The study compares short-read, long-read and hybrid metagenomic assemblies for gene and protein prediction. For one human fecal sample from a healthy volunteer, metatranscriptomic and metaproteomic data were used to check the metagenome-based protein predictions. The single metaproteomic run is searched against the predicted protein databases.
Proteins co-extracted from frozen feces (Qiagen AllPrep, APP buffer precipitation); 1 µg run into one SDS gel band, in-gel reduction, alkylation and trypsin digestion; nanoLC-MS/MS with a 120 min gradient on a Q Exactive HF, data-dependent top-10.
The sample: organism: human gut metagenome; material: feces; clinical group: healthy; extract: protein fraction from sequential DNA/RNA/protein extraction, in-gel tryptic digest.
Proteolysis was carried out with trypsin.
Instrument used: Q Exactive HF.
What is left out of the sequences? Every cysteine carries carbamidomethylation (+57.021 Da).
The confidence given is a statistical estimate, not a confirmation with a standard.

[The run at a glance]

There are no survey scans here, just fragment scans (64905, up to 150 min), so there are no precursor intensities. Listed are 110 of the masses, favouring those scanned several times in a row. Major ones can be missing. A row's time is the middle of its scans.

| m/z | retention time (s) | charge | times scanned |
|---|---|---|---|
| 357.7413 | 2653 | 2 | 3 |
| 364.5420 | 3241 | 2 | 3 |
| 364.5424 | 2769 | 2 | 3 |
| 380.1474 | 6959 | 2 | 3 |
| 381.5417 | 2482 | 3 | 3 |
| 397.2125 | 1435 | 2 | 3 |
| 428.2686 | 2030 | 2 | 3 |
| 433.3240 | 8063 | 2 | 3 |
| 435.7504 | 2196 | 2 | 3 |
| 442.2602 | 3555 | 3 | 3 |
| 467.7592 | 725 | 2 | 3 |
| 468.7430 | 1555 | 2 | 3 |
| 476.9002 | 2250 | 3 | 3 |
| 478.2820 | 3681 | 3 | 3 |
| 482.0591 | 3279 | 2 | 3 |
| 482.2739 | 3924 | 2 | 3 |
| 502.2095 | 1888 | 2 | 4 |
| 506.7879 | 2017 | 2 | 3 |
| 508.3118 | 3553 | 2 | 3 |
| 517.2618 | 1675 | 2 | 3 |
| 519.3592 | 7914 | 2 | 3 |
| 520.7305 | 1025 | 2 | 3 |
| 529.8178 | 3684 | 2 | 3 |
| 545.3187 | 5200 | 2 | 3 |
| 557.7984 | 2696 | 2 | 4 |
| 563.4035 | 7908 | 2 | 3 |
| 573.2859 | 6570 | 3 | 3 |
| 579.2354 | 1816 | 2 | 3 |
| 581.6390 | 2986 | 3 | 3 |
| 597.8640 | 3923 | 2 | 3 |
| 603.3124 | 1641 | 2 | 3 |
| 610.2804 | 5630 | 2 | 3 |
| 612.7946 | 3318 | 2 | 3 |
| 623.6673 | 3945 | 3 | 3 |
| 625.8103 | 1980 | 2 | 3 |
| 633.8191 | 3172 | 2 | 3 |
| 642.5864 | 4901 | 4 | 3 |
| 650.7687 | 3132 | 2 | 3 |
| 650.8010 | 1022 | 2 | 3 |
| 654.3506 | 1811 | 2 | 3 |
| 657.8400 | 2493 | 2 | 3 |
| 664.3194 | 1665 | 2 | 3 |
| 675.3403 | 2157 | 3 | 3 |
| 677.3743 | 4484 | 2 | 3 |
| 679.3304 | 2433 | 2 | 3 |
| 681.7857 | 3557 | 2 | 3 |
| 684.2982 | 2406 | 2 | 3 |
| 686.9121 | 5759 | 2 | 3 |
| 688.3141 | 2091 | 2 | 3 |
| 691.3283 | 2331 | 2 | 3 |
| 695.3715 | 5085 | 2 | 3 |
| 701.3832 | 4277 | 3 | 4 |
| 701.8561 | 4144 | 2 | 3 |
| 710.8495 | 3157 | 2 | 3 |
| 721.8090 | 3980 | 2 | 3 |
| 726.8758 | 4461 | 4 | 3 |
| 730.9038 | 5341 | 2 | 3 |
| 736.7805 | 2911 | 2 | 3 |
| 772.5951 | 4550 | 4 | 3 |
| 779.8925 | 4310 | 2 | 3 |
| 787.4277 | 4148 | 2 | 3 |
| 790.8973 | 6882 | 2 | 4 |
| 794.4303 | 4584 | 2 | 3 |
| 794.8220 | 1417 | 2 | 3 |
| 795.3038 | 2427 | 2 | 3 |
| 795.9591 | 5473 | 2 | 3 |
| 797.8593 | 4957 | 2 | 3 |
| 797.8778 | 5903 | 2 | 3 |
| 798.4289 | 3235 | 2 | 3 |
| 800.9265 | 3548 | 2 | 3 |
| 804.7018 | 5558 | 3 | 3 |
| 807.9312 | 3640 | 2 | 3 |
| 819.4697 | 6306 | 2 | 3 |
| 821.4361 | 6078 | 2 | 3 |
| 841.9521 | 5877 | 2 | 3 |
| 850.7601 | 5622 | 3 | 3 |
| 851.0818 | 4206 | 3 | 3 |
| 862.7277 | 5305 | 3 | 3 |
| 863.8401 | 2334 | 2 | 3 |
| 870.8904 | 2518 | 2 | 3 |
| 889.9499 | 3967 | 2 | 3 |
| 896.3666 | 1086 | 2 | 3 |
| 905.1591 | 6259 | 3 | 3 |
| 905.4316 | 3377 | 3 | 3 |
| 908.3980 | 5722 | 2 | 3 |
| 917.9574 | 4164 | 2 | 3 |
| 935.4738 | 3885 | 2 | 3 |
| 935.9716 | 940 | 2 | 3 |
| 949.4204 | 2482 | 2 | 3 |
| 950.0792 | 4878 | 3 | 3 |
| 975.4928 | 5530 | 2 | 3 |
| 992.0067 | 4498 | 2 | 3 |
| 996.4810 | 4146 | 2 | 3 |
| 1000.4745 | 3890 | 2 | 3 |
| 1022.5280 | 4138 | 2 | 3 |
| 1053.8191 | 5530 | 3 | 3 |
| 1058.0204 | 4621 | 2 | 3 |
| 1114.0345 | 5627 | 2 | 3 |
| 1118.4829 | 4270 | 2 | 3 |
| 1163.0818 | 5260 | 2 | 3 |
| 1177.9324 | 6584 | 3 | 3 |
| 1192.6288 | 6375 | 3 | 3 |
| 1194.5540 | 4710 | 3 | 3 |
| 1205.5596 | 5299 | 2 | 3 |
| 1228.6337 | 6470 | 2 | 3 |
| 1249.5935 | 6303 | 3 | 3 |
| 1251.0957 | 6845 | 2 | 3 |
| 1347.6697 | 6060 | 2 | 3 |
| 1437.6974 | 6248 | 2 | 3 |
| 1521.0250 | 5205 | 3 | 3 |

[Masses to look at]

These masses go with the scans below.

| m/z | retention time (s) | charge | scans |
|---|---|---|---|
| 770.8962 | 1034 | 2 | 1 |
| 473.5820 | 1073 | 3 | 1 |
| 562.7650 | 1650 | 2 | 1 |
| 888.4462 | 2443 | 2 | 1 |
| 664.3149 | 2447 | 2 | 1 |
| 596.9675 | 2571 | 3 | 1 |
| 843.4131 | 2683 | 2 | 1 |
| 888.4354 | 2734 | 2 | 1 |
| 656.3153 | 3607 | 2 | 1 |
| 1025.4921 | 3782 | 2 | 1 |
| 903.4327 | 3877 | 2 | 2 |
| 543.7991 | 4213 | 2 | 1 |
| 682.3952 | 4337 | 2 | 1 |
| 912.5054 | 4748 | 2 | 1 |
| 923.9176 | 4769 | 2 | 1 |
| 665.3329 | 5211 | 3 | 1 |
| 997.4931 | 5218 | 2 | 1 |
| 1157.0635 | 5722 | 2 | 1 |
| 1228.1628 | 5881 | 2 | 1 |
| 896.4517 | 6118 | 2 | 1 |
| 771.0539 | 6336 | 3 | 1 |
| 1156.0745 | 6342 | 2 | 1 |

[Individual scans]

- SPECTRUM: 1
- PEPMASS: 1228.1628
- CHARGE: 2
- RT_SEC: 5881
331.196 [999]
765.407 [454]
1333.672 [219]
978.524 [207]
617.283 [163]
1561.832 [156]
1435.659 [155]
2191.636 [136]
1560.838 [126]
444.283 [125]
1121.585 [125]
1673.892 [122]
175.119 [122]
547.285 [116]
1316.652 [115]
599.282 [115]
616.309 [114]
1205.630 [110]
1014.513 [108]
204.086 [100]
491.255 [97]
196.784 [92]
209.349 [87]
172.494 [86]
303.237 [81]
Sequence: FLTNASFLNIQNINVGYTLPSK as its M+1 isotope 0.90
Labelled peaks:
y3 331.20
y4 444.28
b5 547.29
b6-H2O 616.31
b6-NH3 617.28
y7 765.41
y9 978.52
b10 1121.59
y11 1205.63
y14 1560.84
y14 13C 1561.83
y15 1673.89

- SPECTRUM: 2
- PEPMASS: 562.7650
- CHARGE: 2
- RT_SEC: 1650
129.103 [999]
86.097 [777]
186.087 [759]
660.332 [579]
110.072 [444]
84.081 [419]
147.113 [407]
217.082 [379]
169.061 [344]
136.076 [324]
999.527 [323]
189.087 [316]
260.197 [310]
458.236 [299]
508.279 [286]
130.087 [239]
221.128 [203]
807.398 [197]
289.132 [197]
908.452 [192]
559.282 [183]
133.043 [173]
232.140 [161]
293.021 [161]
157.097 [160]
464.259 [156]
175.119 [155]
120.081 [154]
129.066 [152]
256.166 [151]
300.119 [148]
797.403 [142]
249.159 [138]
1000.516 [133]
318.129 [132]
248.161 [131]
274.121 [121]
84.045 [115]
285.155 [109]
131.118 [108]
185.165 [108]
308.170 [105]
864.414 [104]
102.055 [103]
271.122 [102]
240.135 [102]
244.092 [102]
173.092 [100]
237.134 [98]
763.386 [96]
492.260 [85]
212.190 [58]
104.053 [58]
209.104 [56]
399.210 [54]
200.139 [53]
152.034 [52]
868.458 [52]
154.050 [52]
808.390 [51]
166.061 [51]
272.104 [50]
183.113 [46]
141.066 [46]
Sequence: SETFTTPEGR 0.99
Labelled peaks:
immonium E-H2O 84.05
immonium E 102.06
immonium F 120.08
y1 175.12
a2 189.09
b2 217.08
y2 232.14
b3-H2O 300.12
b3 318.13
y4 458.24
y5 559.28
y6 660.33
y7 807.40
y8 908.45

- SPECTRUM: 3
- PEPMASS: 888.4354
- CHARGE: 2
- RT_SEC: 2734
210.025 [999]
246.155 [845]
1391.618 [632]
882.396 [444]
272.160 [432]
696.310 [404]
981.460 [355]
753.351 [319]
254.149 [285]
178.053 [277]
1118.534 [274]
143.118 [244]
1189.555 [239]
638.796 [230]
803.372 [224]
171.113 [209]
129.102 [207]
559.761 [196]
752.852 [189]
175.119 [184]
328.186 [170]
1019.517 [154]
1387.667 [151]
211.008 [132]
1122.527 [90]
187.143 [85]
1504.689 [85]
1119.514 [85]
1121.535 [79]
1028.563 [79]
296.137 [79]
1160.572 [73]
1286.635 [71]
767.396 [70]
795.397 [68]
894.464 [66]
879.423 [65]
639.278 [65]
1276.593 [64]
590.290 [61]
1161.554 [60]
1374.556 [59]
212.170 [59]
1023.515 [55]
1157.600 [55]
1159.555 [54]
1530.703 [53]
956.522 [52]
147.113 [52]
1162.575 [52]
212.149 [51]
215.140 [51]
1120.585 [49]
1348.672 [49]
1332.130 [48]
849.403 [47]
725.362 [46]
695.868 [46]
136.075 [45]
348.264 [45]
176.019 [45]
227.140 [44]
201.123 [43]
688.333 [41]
Sequence: GITIN(+0.98)SAHVEYQTDAR 0.99
Labelled peaks:
immonium Y 136.08
a2 143.12
b2 171.11
y1 175.12
IT-CO internal 187.14
IT internal 215.14
y2 246.16
b3-H2O 254.15
b3 272.16
SAH internal 296.14
y9++ 559.76
y5 590.29
y11++ 638.80
y12++ 696.31
y13++ 752.85
y6 753.35
b8 795.40
y14++ 803.37
precursor-H2O++ 879.42
y7 882.40
b9 894.46
y8 981.46
b10 1023.52
y9 1118.53
y10 1189.56
y11 1276.59
y12 1391.62
y13 1504.69
b14 1530.70

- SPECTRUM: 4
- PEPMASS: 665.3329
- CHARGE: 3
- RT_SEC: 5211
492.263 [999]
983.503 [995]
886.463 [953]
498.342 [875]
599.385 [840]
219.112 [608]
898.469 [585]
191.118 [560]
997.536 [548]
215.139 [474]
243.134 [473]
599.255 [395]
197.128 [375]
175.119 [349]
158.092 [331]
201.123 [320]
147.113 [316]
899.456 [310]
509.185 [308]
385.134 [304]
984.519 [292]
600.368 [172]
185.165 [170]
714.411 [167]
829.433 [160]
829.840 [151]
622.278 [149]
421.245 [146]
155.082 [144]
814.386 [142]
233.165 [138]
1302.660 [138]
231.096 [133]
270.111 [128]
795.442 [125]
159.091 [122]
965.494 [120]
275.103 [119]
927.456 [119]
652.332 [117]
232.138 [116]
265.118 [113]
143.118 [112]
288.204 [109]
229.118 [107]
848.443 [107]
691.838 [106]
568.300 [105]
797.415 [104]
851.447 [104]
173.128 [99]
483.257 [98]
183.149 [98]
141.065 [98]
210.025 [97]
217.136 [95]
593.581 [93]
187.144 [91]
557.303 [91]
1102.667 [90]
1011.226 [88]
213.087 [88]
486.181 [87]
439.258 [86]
Sequence: ELLTEYDFPGDDTPIIR 0.99
Labelled peaks:
PG internal 155.08
y1-NH3 158.09
y1 175.12
TE-H2O internal 213.09
a2 215.14
TE internal 231.10
b2 243.13
y2 288.20
PGDD internal 385.13
b4-H2O 439.26
y9-H2O++ 483.26
PGDDT internal 486.18
y9++ 492.26
y4 498.34
TEYD internal 509.19
b5-H2O 568.30
y5 599.39
y6 714.41
y7 829.43
y8 886.46
y9-H2O 965.49
y9 983.50

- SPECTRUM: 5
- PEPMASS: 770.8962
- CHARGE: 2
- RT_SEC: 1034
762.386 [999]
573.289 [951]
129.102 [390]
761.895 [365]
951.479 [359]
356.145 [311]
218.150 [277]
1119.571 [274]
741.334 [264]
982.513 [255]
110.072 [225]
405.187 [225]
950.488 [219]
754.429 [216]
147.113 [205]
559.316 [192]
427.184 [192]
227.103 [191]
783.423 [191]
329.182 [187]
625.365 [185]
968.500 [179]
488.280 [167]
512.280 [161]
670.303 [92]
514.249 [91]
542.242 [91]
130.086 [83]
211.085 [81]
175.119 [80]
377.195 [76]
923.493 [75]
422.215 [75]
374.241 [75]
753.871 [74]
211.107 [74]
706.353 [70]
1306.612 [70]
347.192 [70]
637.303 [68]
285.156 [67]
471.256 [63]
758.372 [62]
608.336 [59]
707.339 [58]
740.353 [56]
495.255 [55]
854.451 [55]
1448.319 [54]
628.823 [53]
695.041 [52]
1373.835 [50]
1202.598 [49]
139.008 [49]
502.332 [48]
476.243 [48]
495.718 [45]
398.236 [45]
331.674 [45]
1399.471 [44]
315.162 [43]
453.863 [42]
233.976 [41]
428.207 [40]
Sequence: QGVHHGAAPIPEEAK 0.99
Labelled peaks:
immonium H 110.07
y1-H2O 129.10
y1-NH3 130.09
y1 147.11
y2 218.15
PE internal 227.10
b3 285.16
y3-H2O 329.18
y3 347.19
PEE internal 356.15
b4-NH3 405.19
b4 422.22
PEEA internal 427.18
b9++ 428.21
y4 476.24
b5-NH3 542.24
y5 573.29
y12++ 628.82
b7-NH3 670.30
b8-H2O 740.35
b8-NH3 741.33
b8 758.37
precursor-H2O++ 761.90
precursor-NH3++ 762.39
y7 783.42
y8 854.45
b10-H2O 950.49
b10-NH3 951.48
b10 968.50
y10 982.51
y11 1119.57
b13-NH3 1306.61

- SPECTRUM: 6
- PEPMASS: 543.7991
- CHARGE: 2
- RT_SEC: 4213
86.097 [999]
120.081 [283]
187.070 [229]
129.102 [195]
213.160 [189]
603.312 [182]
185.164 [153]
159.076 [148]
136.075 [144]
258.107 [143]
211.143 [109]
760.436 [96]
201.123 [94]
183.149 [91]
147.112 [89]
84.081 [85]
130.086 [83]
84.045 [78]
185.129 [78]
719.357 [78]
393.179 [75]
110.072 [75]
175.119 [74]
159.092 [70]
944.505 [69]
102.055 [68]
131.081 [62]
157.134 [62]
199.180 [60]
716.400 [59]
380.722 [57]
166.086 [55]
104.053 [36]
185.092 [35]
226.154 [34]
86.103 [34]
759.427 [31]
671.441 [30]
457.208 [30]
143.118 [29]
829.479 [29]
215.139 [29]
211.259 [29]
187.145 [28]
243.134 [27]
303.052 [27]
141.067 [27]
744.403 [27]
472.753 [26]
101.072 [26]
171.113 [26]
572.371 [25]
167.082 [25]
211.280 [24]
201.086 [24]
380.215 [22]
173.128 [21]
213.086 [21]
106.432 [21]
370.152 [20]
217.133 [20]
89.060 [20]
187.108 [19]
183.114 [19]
Sequence: DAALLPIMDK 0.80
Labelled peaks:
immonium K-NH3 84.08
immonium L/I 86.10
immonium M 104.05
y1-H2O 129.10
y1-NH3 130.09
y1 147.11
AL-CO internal 157.13
a2 159.08
LP-CO internal 183.15
AL internal 185.13
b2 187.07
LP internal 211.14
b3 258.11
y3 393.18
PIMD internal 457.21
y5 603.31
y6 716.40
y7 829.48

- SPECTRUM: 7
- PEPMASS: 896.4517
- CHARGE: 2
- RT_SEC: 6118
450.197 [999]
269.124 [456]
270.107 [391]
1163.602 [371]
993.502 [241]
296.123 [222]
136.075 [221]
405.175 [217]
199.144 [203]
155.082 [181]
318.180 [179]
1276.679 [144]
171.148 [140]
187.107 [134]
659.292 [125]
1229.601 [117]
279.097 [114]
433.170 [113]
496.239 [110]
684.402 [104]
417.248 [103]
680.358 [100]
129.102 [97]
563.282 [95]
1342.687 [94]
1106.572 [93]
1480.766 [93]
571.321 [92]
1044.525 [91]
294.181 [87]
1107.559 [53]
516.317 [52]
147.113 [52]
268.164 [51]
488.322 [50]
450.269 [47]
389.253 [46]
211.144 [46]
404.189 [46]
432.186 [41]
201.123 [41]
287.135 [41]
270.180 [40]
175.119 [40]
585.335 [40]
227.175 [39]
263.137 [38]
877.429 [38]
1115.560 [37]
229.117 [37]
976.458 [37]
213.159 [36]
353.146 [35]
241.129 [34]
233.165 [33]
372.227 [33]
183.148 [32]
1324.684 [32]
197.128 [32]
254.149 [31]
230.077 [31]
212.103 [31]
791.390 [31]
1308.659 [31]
Sequence: VGPLGFLSTGDANLPGNY 0.99
Labelled peaks:
a2 129.10
immonium Y 136.08
b3 254.15
GPL internal 268.16
PGN internal 269.12
y2-NH3 279.10
y2 296.12
LGF internal 318.18
y3 353.15
y4-H2O 432.19
y4-NH3 433.17
y4 450.20
y5 563.28
b6 571.32
b7 684.40
b11 1044.53
b12 1115.56
b13 1229.60
b14-H2O 1324.68
b14 1342.69

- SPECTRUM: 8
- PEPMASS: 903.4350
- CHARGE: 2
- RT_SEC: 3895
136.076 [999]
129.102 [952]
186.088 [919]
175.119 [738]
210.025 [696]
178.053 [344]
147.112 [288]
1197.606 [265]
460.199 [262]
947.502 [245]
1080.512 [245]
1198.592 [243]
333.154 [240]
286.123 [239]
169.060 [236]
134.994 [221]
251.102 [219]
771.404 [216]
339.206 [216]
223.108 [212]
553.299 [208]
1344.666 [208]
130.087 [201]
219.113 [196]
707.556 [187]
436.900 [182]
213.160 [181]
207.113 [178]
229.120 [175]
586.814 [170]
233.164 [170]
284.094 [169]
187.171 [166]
Sequence: no confident match

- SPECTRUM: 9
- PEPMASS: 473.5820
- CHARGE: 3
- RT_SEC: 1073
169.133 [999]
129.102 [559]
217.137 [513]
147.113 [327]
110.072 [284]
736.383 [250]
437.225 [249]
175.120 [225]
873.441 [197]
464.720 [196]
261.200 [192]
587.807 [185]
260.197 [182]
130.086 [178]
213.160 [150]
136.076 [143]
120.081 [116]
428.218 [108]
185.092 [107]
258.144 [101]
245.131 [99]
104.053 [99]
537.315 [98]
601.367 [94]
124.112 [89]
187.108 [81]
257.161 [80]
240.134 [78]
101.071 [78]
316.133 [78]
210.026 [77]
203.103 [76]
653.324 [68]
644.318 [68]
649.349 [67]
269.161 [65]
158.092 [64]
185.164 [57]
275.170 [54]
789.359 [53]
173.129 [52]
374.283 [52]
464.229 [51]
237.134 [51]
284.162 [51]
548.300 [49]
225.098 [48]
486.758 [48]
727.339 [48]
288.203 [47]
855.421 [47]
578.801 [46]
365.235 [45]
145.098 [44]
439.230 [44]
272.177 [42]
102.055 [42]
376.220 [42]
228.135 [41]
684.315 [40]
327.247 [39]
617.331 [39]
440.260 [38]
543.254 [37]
Sequence: LMTTVHSTTATQK 0.99
Labelled peaks:
immonium Q 101.07
immonium M 104.05
immonium H 110.07
y1-H2O 129.10
y1-NH3 130.09
y1 147.11
a2 217.14
b2 245.13
y2-H2O 257.16
y2-NH3 258.14
y2 275.17
y3 376.22
y8-H2O++ 428.22
y8++ 437.23
TTVH internal 439.23
y9++ 486.76
y5 548.30
y11-H2O++ 578.80
y11++ 587.81
y12-H2O++ 644.32
y6 649.35
y12++ 653.32
y7 736.38
y8-H2O 855.42
y8 873.44

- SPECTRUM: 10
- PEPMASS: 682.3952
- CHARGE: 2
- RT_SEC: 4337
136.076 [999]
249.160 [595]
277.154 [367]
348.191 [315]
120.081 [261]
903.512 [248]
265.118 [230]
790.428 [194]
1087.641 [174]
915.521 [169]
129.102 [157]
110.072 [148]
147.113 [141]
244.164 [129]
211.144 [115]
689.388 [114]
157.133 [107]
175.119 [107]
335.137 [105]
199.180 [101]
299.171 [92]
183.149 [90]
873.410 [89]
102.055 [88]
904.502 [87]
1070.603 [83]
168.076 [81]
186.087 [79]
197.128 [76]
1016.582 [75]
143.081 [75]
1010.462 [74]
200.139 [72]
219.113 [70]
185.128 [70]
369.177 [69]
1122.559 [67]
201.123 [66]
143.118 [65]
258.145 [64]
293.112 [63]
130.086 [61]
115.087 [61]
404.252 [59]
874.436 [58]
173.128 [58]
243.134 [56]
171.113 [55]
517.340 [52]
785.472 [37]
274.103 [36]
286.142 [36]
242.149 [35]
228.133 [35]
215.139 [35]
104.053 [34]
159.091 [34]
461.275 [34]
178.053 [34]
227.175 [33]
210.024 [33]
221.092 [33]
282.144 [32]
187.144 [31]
Sequence: YIAIITGDLSAVK 0.99
Labelled peaks:
y1-H2O 129.10
y1-NH3 130.09
immonium Y 136.08
AV-CO internal 143.12
y1 147.11
IA-CO internal 157.13
AV internal 171.11
LS-CO internal 173.13
IA internal 185.13
IT-CO internal 187.14
IT-H2O internal 197.13
II-CO internal 199.18
LS internal 201.12
IT internal 215.14
II internal 227.18
a2 249.16
SAV internal 258.15
TGD internal 274.10
b2 277.15
GDL internal 286.14
b3 348.19
y4 404.25
b4 461.28
y5 517.34
y7 689.39
y8 790.43
y9 903.51
y11-NH3 1070.60
y11 1087.64

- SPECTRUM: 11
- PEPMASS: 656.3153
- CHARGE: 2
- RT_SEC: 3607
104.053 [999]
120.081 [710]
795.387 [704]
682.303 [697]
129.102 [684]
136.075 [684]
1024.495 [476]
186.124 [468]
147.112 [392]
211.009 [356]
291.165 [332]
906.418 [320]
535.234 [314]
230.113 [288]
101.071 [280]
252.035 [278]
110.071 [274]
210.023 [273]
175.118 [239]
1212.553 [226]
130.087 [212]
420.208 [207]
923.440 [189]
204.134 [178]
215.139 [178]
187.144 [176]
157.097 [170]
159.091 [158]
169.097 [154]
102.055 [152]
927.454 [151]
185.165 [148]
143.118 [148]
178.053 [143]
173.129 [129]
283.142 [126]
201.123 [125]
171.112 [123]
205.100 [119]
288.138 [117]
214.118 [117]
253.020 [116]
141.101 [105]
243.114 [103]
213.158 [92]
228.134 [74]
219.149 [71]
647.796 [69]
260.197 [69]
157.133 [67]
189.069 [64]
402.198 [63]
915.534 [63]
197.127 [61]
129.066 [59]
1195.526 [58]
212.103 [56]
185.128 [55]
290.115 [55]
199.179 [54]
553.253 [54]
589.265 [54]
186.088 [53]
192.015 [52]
Sequence: VGMTQLFDESGK 0.99
Labelled peaks:
immonium Q 101.07
immonium E 102.06
immonium M 104.05
immonium F 120.08
a2 129.10
y1-NH3 130.09
y1 147.11
b2 157.10
y2-H2O 186.12
GM internal 189.07
y2 204.13
TQ-H2O internal 212.10
TQ internal 230.11
b3 288.14
GMT internal 290.12
y3 291.17
y4-H2O 402.20
y4 420.21
y5 535.23
precursor-NH3++ 647.80
y6 682.30
y7 795.39
y8-NH3 906.42
y8 923.44
y9 1024.50
y11-NH3 1195.53
y11 1212.55

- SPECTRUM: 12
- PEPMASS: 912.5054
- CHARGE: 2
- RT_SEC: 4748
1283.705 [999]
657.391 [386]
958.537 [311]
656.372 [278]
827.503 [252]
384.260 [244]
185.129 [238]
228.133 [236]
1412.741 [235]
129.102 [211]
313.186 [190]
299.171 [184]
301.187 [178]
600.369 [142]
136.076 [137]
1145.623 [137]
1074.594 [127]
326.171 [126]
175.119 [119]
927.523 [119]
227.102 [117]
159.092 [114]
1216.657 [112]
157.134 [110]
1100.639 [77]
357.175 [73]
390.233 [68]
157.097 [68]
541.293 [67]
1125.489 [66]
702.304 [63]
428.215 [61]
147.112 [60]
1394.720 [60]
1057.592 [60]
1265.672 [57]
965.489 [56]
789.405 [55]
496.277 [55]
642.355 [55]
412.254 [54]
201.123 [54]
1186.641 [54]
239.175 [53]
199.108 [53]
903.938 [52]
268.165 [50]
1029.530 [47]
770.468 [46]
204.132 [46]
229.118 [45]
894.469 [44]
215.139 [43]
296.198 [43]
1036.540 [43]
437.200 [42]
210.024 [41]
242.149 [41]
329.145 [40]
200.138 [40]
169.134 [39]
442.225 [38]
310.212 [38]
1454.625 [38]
Sequence: ALAGVEPEVMGLGPIAATK 0.98
Labelled peaks:
y1-H2O 129.10
y1 147.11
GV internal 157.10
a2 157.13
b2 185.13
EP-CO internal 199.11
VE-CO internal 201.12
EP internal 227.10
AGV internal 228.13
VE internal 229.12
LAG internal 242.15
LGP internal 268.17
y3-H2O 301.19
b4 313.19
VEP internal 326.17
AGVE internal 357.18
a5 384.26
y4 390.23
b5 412.25
b6 541.29
y6 600.37
y13++ 642.36
y7 657.39
y8 770.47
y9 827.50
y10 958.54
y11 1057.59
y12 1186.64
y13-H2O 1265.67
y13 1283.71
y14-H2O 1394.72
y14 1412.74

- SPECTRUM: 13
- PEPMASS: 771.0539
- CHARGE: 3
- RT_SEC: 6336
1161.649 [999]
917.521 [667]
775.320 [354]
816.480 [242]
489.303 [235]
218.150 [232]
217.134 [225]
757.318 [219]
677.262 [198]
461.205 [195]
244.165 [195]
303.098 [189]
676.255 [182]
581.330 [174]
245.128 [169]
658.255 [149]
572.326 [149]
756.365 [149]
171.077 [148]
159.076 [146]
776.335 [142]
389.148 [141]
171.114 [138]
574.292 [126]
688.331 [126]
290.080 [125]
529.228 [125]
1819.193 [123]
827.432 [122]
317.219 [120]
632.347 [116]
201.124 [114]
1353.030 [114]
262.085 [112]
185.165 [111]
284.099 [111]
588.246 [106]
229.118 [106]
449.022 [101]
Sequence: DATCEVVICTPFTDLVTAVAK as its M+1 isotope 0.90
Labelled peaks:
a2 159.08
AV internal 171.11
y2-NH3 201.12
PF-CO internal 217.13
y2 218.15
EV internal 229.12
PF internal 245.13
TC internal 262.09
CE internal 290.08
y3 317.22
CEV internal 389.15
PFTD internal 461.21
y5 489.30
y11-H2O++ 572.33
y11++ 581.33
b6-H2O 658.26
b6 676.26
b6 13C 677.26
b7-H2O 757.32
b7 775.32
y8 816.48
y9 917.52
y11 1161.65

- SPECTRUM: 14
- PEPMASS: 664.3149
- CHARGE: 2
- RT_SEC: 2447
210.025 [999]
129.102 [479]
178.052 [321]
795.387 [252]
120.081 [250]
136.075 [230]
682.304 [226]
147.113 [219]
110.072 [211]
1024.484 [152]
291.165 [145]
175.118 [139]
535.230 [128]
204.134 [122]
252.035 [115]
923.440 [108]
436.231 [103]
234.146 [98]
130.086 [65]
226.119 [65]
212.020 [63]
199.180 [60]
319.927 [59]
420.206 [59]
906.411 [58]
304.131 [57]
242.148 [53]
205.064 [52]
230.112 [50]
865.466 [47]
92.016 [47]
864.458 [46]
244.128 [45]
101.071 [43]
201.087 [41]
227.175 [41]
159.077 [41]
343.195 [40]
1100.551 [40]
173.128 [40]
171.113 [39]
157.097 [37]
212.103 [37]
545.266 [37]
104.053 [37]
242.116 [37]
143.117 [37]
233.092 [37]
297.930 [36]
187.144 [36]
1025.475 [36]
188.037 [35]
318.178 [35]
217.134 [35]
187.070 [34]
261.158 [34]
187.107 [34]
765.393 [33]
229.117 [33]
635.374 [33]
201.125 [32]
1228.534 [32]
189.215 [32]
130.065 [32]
Relative to scan 11, this peptide measures about 16.00 Da heavier. The peaks in common include that scan's y2, y3, y4, y5, y6, y7, y8 and y9. Moved by the same mass: scan 11's b3 to 304.13, y11 to 1228.53.
Sequence: VGM(+15.99)TQLFDESGK 0.99
Labelled peaks:
immonium Q 101.07
immonium M 104.05
immonium F 120.08
a2 129.10
y1-NH3 130.09
y1 147.11
b2 157.10
y2-NH3 187.11
y2 204.13
y3 291.17
b3 304.13
TQL internal 343.20
y4 420.21
y5 535.23
y6 682.30
y7 795.39
y8-NH3 906.41
y8 923.44
y9 1024.48
y11 1228.53

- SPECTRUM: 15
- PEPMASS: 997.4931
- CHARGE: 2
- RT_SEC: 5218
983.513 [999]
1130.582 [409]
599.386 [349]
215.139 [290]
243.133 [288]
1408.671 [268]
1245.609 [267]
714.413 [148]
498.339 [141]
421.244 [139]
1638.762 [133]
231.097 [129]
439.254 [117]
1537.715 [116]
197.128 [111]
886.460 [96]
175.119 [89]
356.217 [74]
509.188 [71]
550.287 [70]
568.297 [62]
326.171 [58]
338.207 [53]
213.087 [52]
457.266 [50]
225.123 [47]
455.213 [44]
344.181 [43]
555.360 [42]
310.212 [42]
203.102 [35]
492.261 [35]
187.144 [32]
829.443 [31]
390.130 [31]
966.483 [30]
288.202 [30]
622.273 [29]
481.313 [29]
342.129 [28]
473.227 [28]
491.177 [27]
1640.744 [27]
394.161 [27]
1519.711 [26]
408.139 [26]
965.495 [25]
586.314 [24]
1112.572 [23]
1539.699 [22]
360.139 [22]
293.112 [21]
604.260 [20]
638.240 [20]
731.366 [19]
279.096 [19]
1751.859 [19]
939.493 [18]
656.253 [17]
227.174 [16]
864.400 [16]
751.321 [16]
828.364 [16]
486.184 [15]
The same neutral mass as scan 4, in a different charge state and at about the same time. Shared peaks include scan 4's y2, y4, y5, y6, y7, y8, y9 and y9++.
Sequence: ELLTEYDFPGDDTPIIR 0.99
Labelled peaks:
y1 175.12
TE-CO internal 203.10
TE-H2O internal 213.09
a2 215.14
b2-H2O 225.12
LL internal 227.17
TE internal 231.10
b2 243.13
YD internal 279.10
y2 288.20
EY internal 293.11
LTE-H2O internal 326.17
b3-H2O 338.21
LTE internal 344.18
b3 356.22
EYD-H2O internal 390.13
TEY internal 394.16
EYD internal 408.14
b4-H2O 439.25
b4 457.27
y4-NH3 481.31
PGDDT internal 486.18
y9++ 492.26
y4 498.34
TEYD internal 509.19
b5-H2O 568.30
y5 599.39
y6 714.41
b6-H2O 731.37
y7 829.44
b7 864.40
y8 886.46
y9-H2O 965.50
y9-NH3 966.48
y9 983.51
y10-H2O 1112.57
y10 1130.58
y11 1245.61
y12 1408.67
y13-H2O 1519.71
y13 1537.72
y14 1638.76
y15 1751.86

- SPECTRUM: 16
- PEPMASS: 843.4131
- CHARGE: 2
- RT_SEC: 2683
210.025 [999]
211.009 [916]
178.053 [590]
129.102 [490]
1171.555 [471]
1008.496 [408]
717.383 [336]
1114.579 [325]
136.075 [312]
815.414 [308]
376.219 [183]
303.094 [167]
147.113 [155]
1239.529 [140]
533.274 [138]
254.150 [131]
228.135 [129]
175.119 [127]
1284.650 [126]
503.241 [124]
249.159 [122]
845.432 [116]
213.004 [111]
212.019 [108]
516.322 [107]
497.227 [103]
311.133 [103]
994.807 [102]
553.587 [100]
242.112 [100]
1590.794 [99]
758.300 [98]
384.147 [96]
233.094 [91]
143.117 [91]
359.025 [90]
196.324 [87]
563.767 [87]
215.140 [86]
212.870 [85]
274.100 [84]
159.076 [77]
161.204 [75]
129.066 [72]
Sequence: GADGTLYYQGNAVTAGK 0.99
Labelled peaks:
b2 129.07
y1-H2O 129.10
immonium Y 136.08
y1 147.11
DGT internal 274.10
y4 376.22
b5-H2O 384.15
b6-H2O 497.23
y8 717.38
y9 845.43
y10 1008.50
y11 1171.56
y12 1284.65

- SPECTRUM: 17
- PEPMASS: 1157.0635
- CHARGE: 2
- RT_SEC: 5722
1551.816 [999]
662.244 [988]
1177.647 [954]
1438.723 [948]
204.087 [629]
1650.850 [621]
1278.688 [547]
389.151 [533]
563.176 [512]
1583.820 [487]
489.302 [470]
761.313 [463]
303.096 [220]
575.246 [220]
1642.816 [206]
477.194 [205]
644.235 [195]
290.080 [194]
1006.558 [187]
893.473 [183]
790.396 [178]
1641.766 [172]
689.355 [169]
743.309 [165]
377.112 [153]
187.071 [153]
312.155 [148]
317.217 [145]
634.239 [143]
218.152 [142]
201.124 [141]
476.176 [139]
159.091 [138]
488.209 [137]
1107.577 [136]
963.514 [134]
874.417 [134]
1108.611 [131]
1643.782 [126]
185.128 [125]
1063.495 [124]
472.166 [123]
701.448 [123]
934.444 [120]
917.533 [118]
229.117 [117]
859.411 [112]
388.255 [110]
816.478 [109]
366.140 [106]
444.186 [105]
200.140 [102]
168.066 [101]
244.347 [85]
Sequence: DASCEVVICTPYTDLVTAVAK as its M+1 isotope 0.90
Labelled peaks:
b2 187.07
y2-H2O 200.14
y2-NH3 201.12
y2 218.15
EV internal 229.12
CE internal 290.08
y3 317.22
SCE internal 377.11
y4 388.26
CEV internal 389.15
SCEV internal 476.18
PYTD internal 477.19
y5 489.30
b5 563.18
b6-H2O 644.24
b6 662.24
y7 701.45
b7-H2O 743.31
b7 761.31
y8 816.48
y9 917.53
y11 1177.65
y12 1278.69
y13 1438.72
y14 1551.82

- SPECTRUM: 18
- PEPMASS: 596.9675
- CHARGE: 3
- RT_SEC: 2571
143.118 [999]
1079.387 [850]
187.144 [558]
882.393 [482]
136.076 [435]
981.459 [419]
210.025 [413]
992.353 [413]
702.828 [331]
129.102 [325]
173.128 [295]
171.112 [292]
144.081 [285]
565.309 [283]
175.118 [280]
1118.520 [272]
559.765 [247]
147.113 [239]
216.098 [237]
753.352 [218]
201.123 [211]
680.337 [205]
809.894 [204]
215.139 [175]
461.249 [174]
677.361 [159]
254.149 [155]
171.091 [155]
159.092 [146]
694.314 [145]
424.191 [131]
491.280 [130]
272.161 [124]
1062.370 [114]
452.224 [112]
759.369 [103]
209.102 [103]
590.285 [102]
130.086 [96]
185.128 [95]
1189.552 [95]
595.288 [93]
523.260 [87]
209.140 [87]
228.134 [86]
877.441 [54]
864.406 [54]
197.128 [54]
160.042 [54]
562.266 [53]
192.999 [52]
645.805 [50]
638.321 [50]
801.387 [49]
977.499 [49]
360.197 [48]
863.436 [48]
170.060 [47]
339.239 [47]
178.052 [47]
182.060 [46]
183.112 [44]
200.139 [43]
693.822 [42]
Sequence: unknown

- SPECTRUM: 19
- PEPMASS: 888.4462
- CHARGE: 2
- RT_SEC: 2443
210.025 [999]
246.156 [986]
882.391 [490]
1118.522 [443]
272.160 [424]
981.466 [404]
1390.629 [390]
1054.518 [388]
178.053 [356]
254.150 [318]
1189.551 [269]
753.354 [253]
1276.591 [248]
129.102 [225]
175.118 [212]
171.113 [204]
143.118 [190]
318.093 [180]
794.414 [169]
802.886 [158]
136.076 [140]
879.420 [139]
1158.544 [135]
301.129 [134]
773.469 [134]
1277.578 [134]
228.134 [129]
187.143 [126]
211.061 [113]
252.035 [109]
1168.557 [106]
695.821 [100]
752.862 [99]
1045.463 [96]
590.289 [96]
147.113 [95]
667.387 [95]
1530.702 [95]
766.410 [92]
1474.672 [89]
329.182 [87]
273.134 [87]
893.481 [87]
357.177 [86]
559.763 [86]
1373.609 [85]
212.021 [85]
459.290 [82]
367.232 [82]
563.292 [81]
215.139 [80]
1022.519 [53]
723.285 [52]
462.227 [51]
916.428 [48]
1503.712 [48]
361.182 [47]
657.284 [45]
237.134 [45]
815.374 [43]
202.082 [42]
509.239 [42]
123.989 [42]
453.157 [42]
Sequence: GITINSAHVEYQTDAR as its M+1 isotope 0.99
Labelled peaks:
immonium Y 136.08
a2 143.12
b2 171.11
y1 175.12
IT-CO internal 187.14
NS internal 202.08
IT internal 215.14
IN internal 228.13
HV internal 237.13
y2 246.16
b3-H2O 254.15
b3 272.16
TIN internal 329.18
y3 361.18
b4-H2O 367.23
y4 462.23
y9++ 559.76
y5 590.29
y12++ 695.82
y6 753.35
b8 794.41
y14++ 802.89
precursor-NH3++ 879.42
y7 882.39
b9 893.48
y8 981.47
b10 1022.52
y9 1118.52
b11-NH3 1168.56
y10 1189.55
y11 1276.59
y12-NH3 1373.61
y12 1390.63
y13 1503.71

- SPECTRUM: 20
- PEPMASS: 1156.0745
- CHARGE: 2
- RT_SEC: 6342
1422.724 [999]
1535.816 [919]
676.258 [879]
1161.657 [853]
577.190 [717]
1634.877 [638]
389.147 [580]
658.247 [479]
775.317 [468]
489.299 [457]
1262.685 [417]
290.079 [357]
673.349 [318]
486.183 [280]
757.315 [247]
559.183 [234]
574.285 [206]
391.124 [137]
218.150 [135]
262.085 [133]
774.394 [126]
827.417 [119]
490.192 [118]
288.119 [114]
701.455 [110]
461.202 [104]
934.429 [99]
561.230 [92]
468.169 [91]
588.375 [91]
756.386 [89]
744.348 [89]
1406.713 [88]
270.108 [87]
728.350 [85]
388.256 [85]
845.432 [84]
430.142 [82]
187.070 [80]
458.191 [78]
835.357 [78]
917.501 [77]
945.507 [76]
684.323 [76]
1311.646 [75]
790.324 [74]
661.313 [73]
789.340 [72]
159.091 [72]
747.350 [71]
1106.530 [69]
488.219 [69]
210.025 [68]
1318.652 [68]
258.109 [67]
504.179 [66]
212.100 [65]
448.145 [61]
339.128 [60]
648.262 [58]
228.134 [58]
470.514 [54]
Sequence: DATCEVVICTPFTDLVTAVAK as its M+1 isotope 0.99
Labelled peaks:
b2 187.07
y2 218.15
TC internal 262.09
b3-H2O 270.11
b3 288.12
CE internal 290.08
y4 388.26
CEV internal 389.15
TCE internal 391.12
b4-H2O 430.14
b4 448.15
PFTD internal 461.20
CEVV internal 488.22
y5 489.30
TCEV internal 490.19
b5-H2O 559.18
PFTDL internal 574.29
b5 577.19
y6 588.38
a6 648.26
b6-H2O 658.25
PFTDLV internal 673.35
b6 676.26
y7 701.46
b7-H2O 757.32
b7 775.32
y11 1161.66
y12 1262.69
y13 1422.72
y14 1535.82
y15 1634.88

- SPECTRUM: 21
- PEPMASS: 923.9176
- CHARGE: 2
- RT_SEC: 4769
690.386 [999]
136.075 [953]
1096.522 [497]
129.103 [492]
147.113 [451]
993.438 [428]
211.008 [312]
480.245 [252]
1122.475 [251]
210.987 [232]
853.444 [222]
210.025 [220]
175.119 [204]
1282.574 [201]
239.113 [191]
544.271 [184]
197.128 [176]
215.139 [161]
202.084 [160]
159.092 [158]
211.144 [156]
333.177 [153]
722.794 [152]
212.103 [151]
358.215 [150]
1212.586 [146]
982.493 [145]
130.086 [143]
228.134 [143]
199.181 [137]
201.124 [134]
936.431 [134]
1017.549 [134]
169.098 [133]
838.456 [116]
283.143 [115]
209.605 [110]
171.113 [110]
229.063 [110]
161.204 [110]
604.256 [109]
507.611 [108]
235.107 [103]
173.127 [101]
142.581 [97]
Sequence: FSNSEWNEYPLFADK 0.99
Labelled peaks:
y1-H2O 129.10
y1-NH3 130.09
immonium Y 136.08
y1 147.11
immonium W 159.09
SN internal 202.08
PL internal 211.14
b2 235.11
y3 333.18
PLF internal 358.22
y4 480.25
y6 690.39
y7 853.44
y8 982.49
y9 1096.52

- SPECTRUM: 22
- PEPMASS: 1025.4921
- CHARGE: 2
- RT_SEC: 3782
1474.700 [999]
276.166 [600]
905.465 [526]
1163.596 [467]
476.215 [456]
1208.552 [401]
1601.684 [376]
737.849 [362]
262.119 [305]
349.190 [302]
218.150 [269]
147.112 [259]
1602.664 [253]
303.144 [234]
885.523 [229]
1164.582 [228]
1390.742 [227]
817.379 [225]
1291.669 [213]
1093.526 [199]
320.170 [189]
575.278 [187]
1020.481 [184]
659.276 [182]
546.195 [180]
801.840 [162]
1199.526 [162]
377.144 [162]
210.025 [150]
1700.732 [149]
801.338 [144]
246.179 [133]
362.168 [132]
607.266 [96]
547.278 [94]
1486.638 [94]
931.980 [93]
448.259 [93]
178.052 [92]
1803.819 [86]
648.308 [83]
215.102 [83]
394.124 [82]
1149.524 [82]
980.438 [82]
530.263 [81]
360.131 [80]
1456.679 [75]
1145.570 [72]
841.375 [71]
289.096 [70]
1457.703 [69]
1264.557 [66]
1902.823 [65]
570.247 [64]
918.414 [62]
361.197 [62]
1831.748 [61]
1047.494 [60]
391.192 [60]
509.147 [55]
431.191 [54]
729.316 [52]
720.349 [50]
Sequence: VDFNVPLDEN(+0.98)GKITDDTR as its M+1 isotope 0.90
Labelled peaks:
b2 215.10
y2 276.17
b3 362.17
DFN internal 377.14
y3 391.19
b4 476.22
b5 575.28
y5 607.27
y6 720.35
y13++ 737.85
y8 905.47
y9 1020.48
y10 1149.52
y11 1264.56
y13-H2O 1456.68
y13 1474.70

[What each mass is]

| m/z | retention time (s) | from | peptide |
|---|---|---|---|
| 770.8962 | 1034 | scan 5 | QGVHHGAAPIPEEAK |
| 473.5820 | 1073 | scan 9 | LMTTVHSTTATQK |
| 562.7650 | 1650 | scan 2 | SETFTTPEGR |
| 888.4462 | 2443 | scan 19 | GITINSAHVEYQTDAR as its M+1 isotope |
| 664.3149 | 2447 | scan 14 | VGM(+15.99)TQLFDESGK |
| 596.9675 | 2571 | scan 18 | unknown |
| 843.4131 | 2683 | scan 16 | GADGTLYYQGNAVTAGK |
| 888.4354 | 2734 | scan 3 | GITIN(+0.98)SAHVEYQTDAR |
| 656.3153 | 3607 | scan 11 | VGMTQLFDESGK |
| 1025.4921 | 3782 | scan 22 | VDFNVPLDEN(+0.98)GKITDDTR as its M+1 isotope |
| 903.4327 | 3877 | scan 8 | unknown |
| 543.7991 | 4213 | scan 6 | DAALLPIMDK (uncertain) |
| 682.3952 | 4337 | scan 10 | YIAIITGDLSAVK |
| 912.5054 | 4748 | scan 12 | ALAGVEPEVMGLGPIAATK |
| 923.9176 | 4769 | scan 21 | FSNSEWNEYPLFADK |
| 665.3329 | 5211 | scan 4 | ELLTEYDFPGDDTPIIR |
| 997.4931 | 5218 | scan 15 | ELLTEYDFPGDDTPIIR |
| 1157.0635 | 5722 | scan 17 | DASCEVVICTPYTDLVTAVAK as its M+1 isotope |
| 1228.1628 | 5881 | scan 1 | FLTNASFLNIQNINVGYTLPSK as its M+1 isotope |
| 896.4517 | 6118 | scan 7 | VGPLGFLSTGDANLPGNY |
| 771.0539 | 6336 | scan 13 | DATCEVVICTPFTDLVTAVAK as its M+1 isotope |
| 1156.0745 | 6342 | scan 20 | DATCEVVICTPFTDLVTAVAK as its M+1 isotope |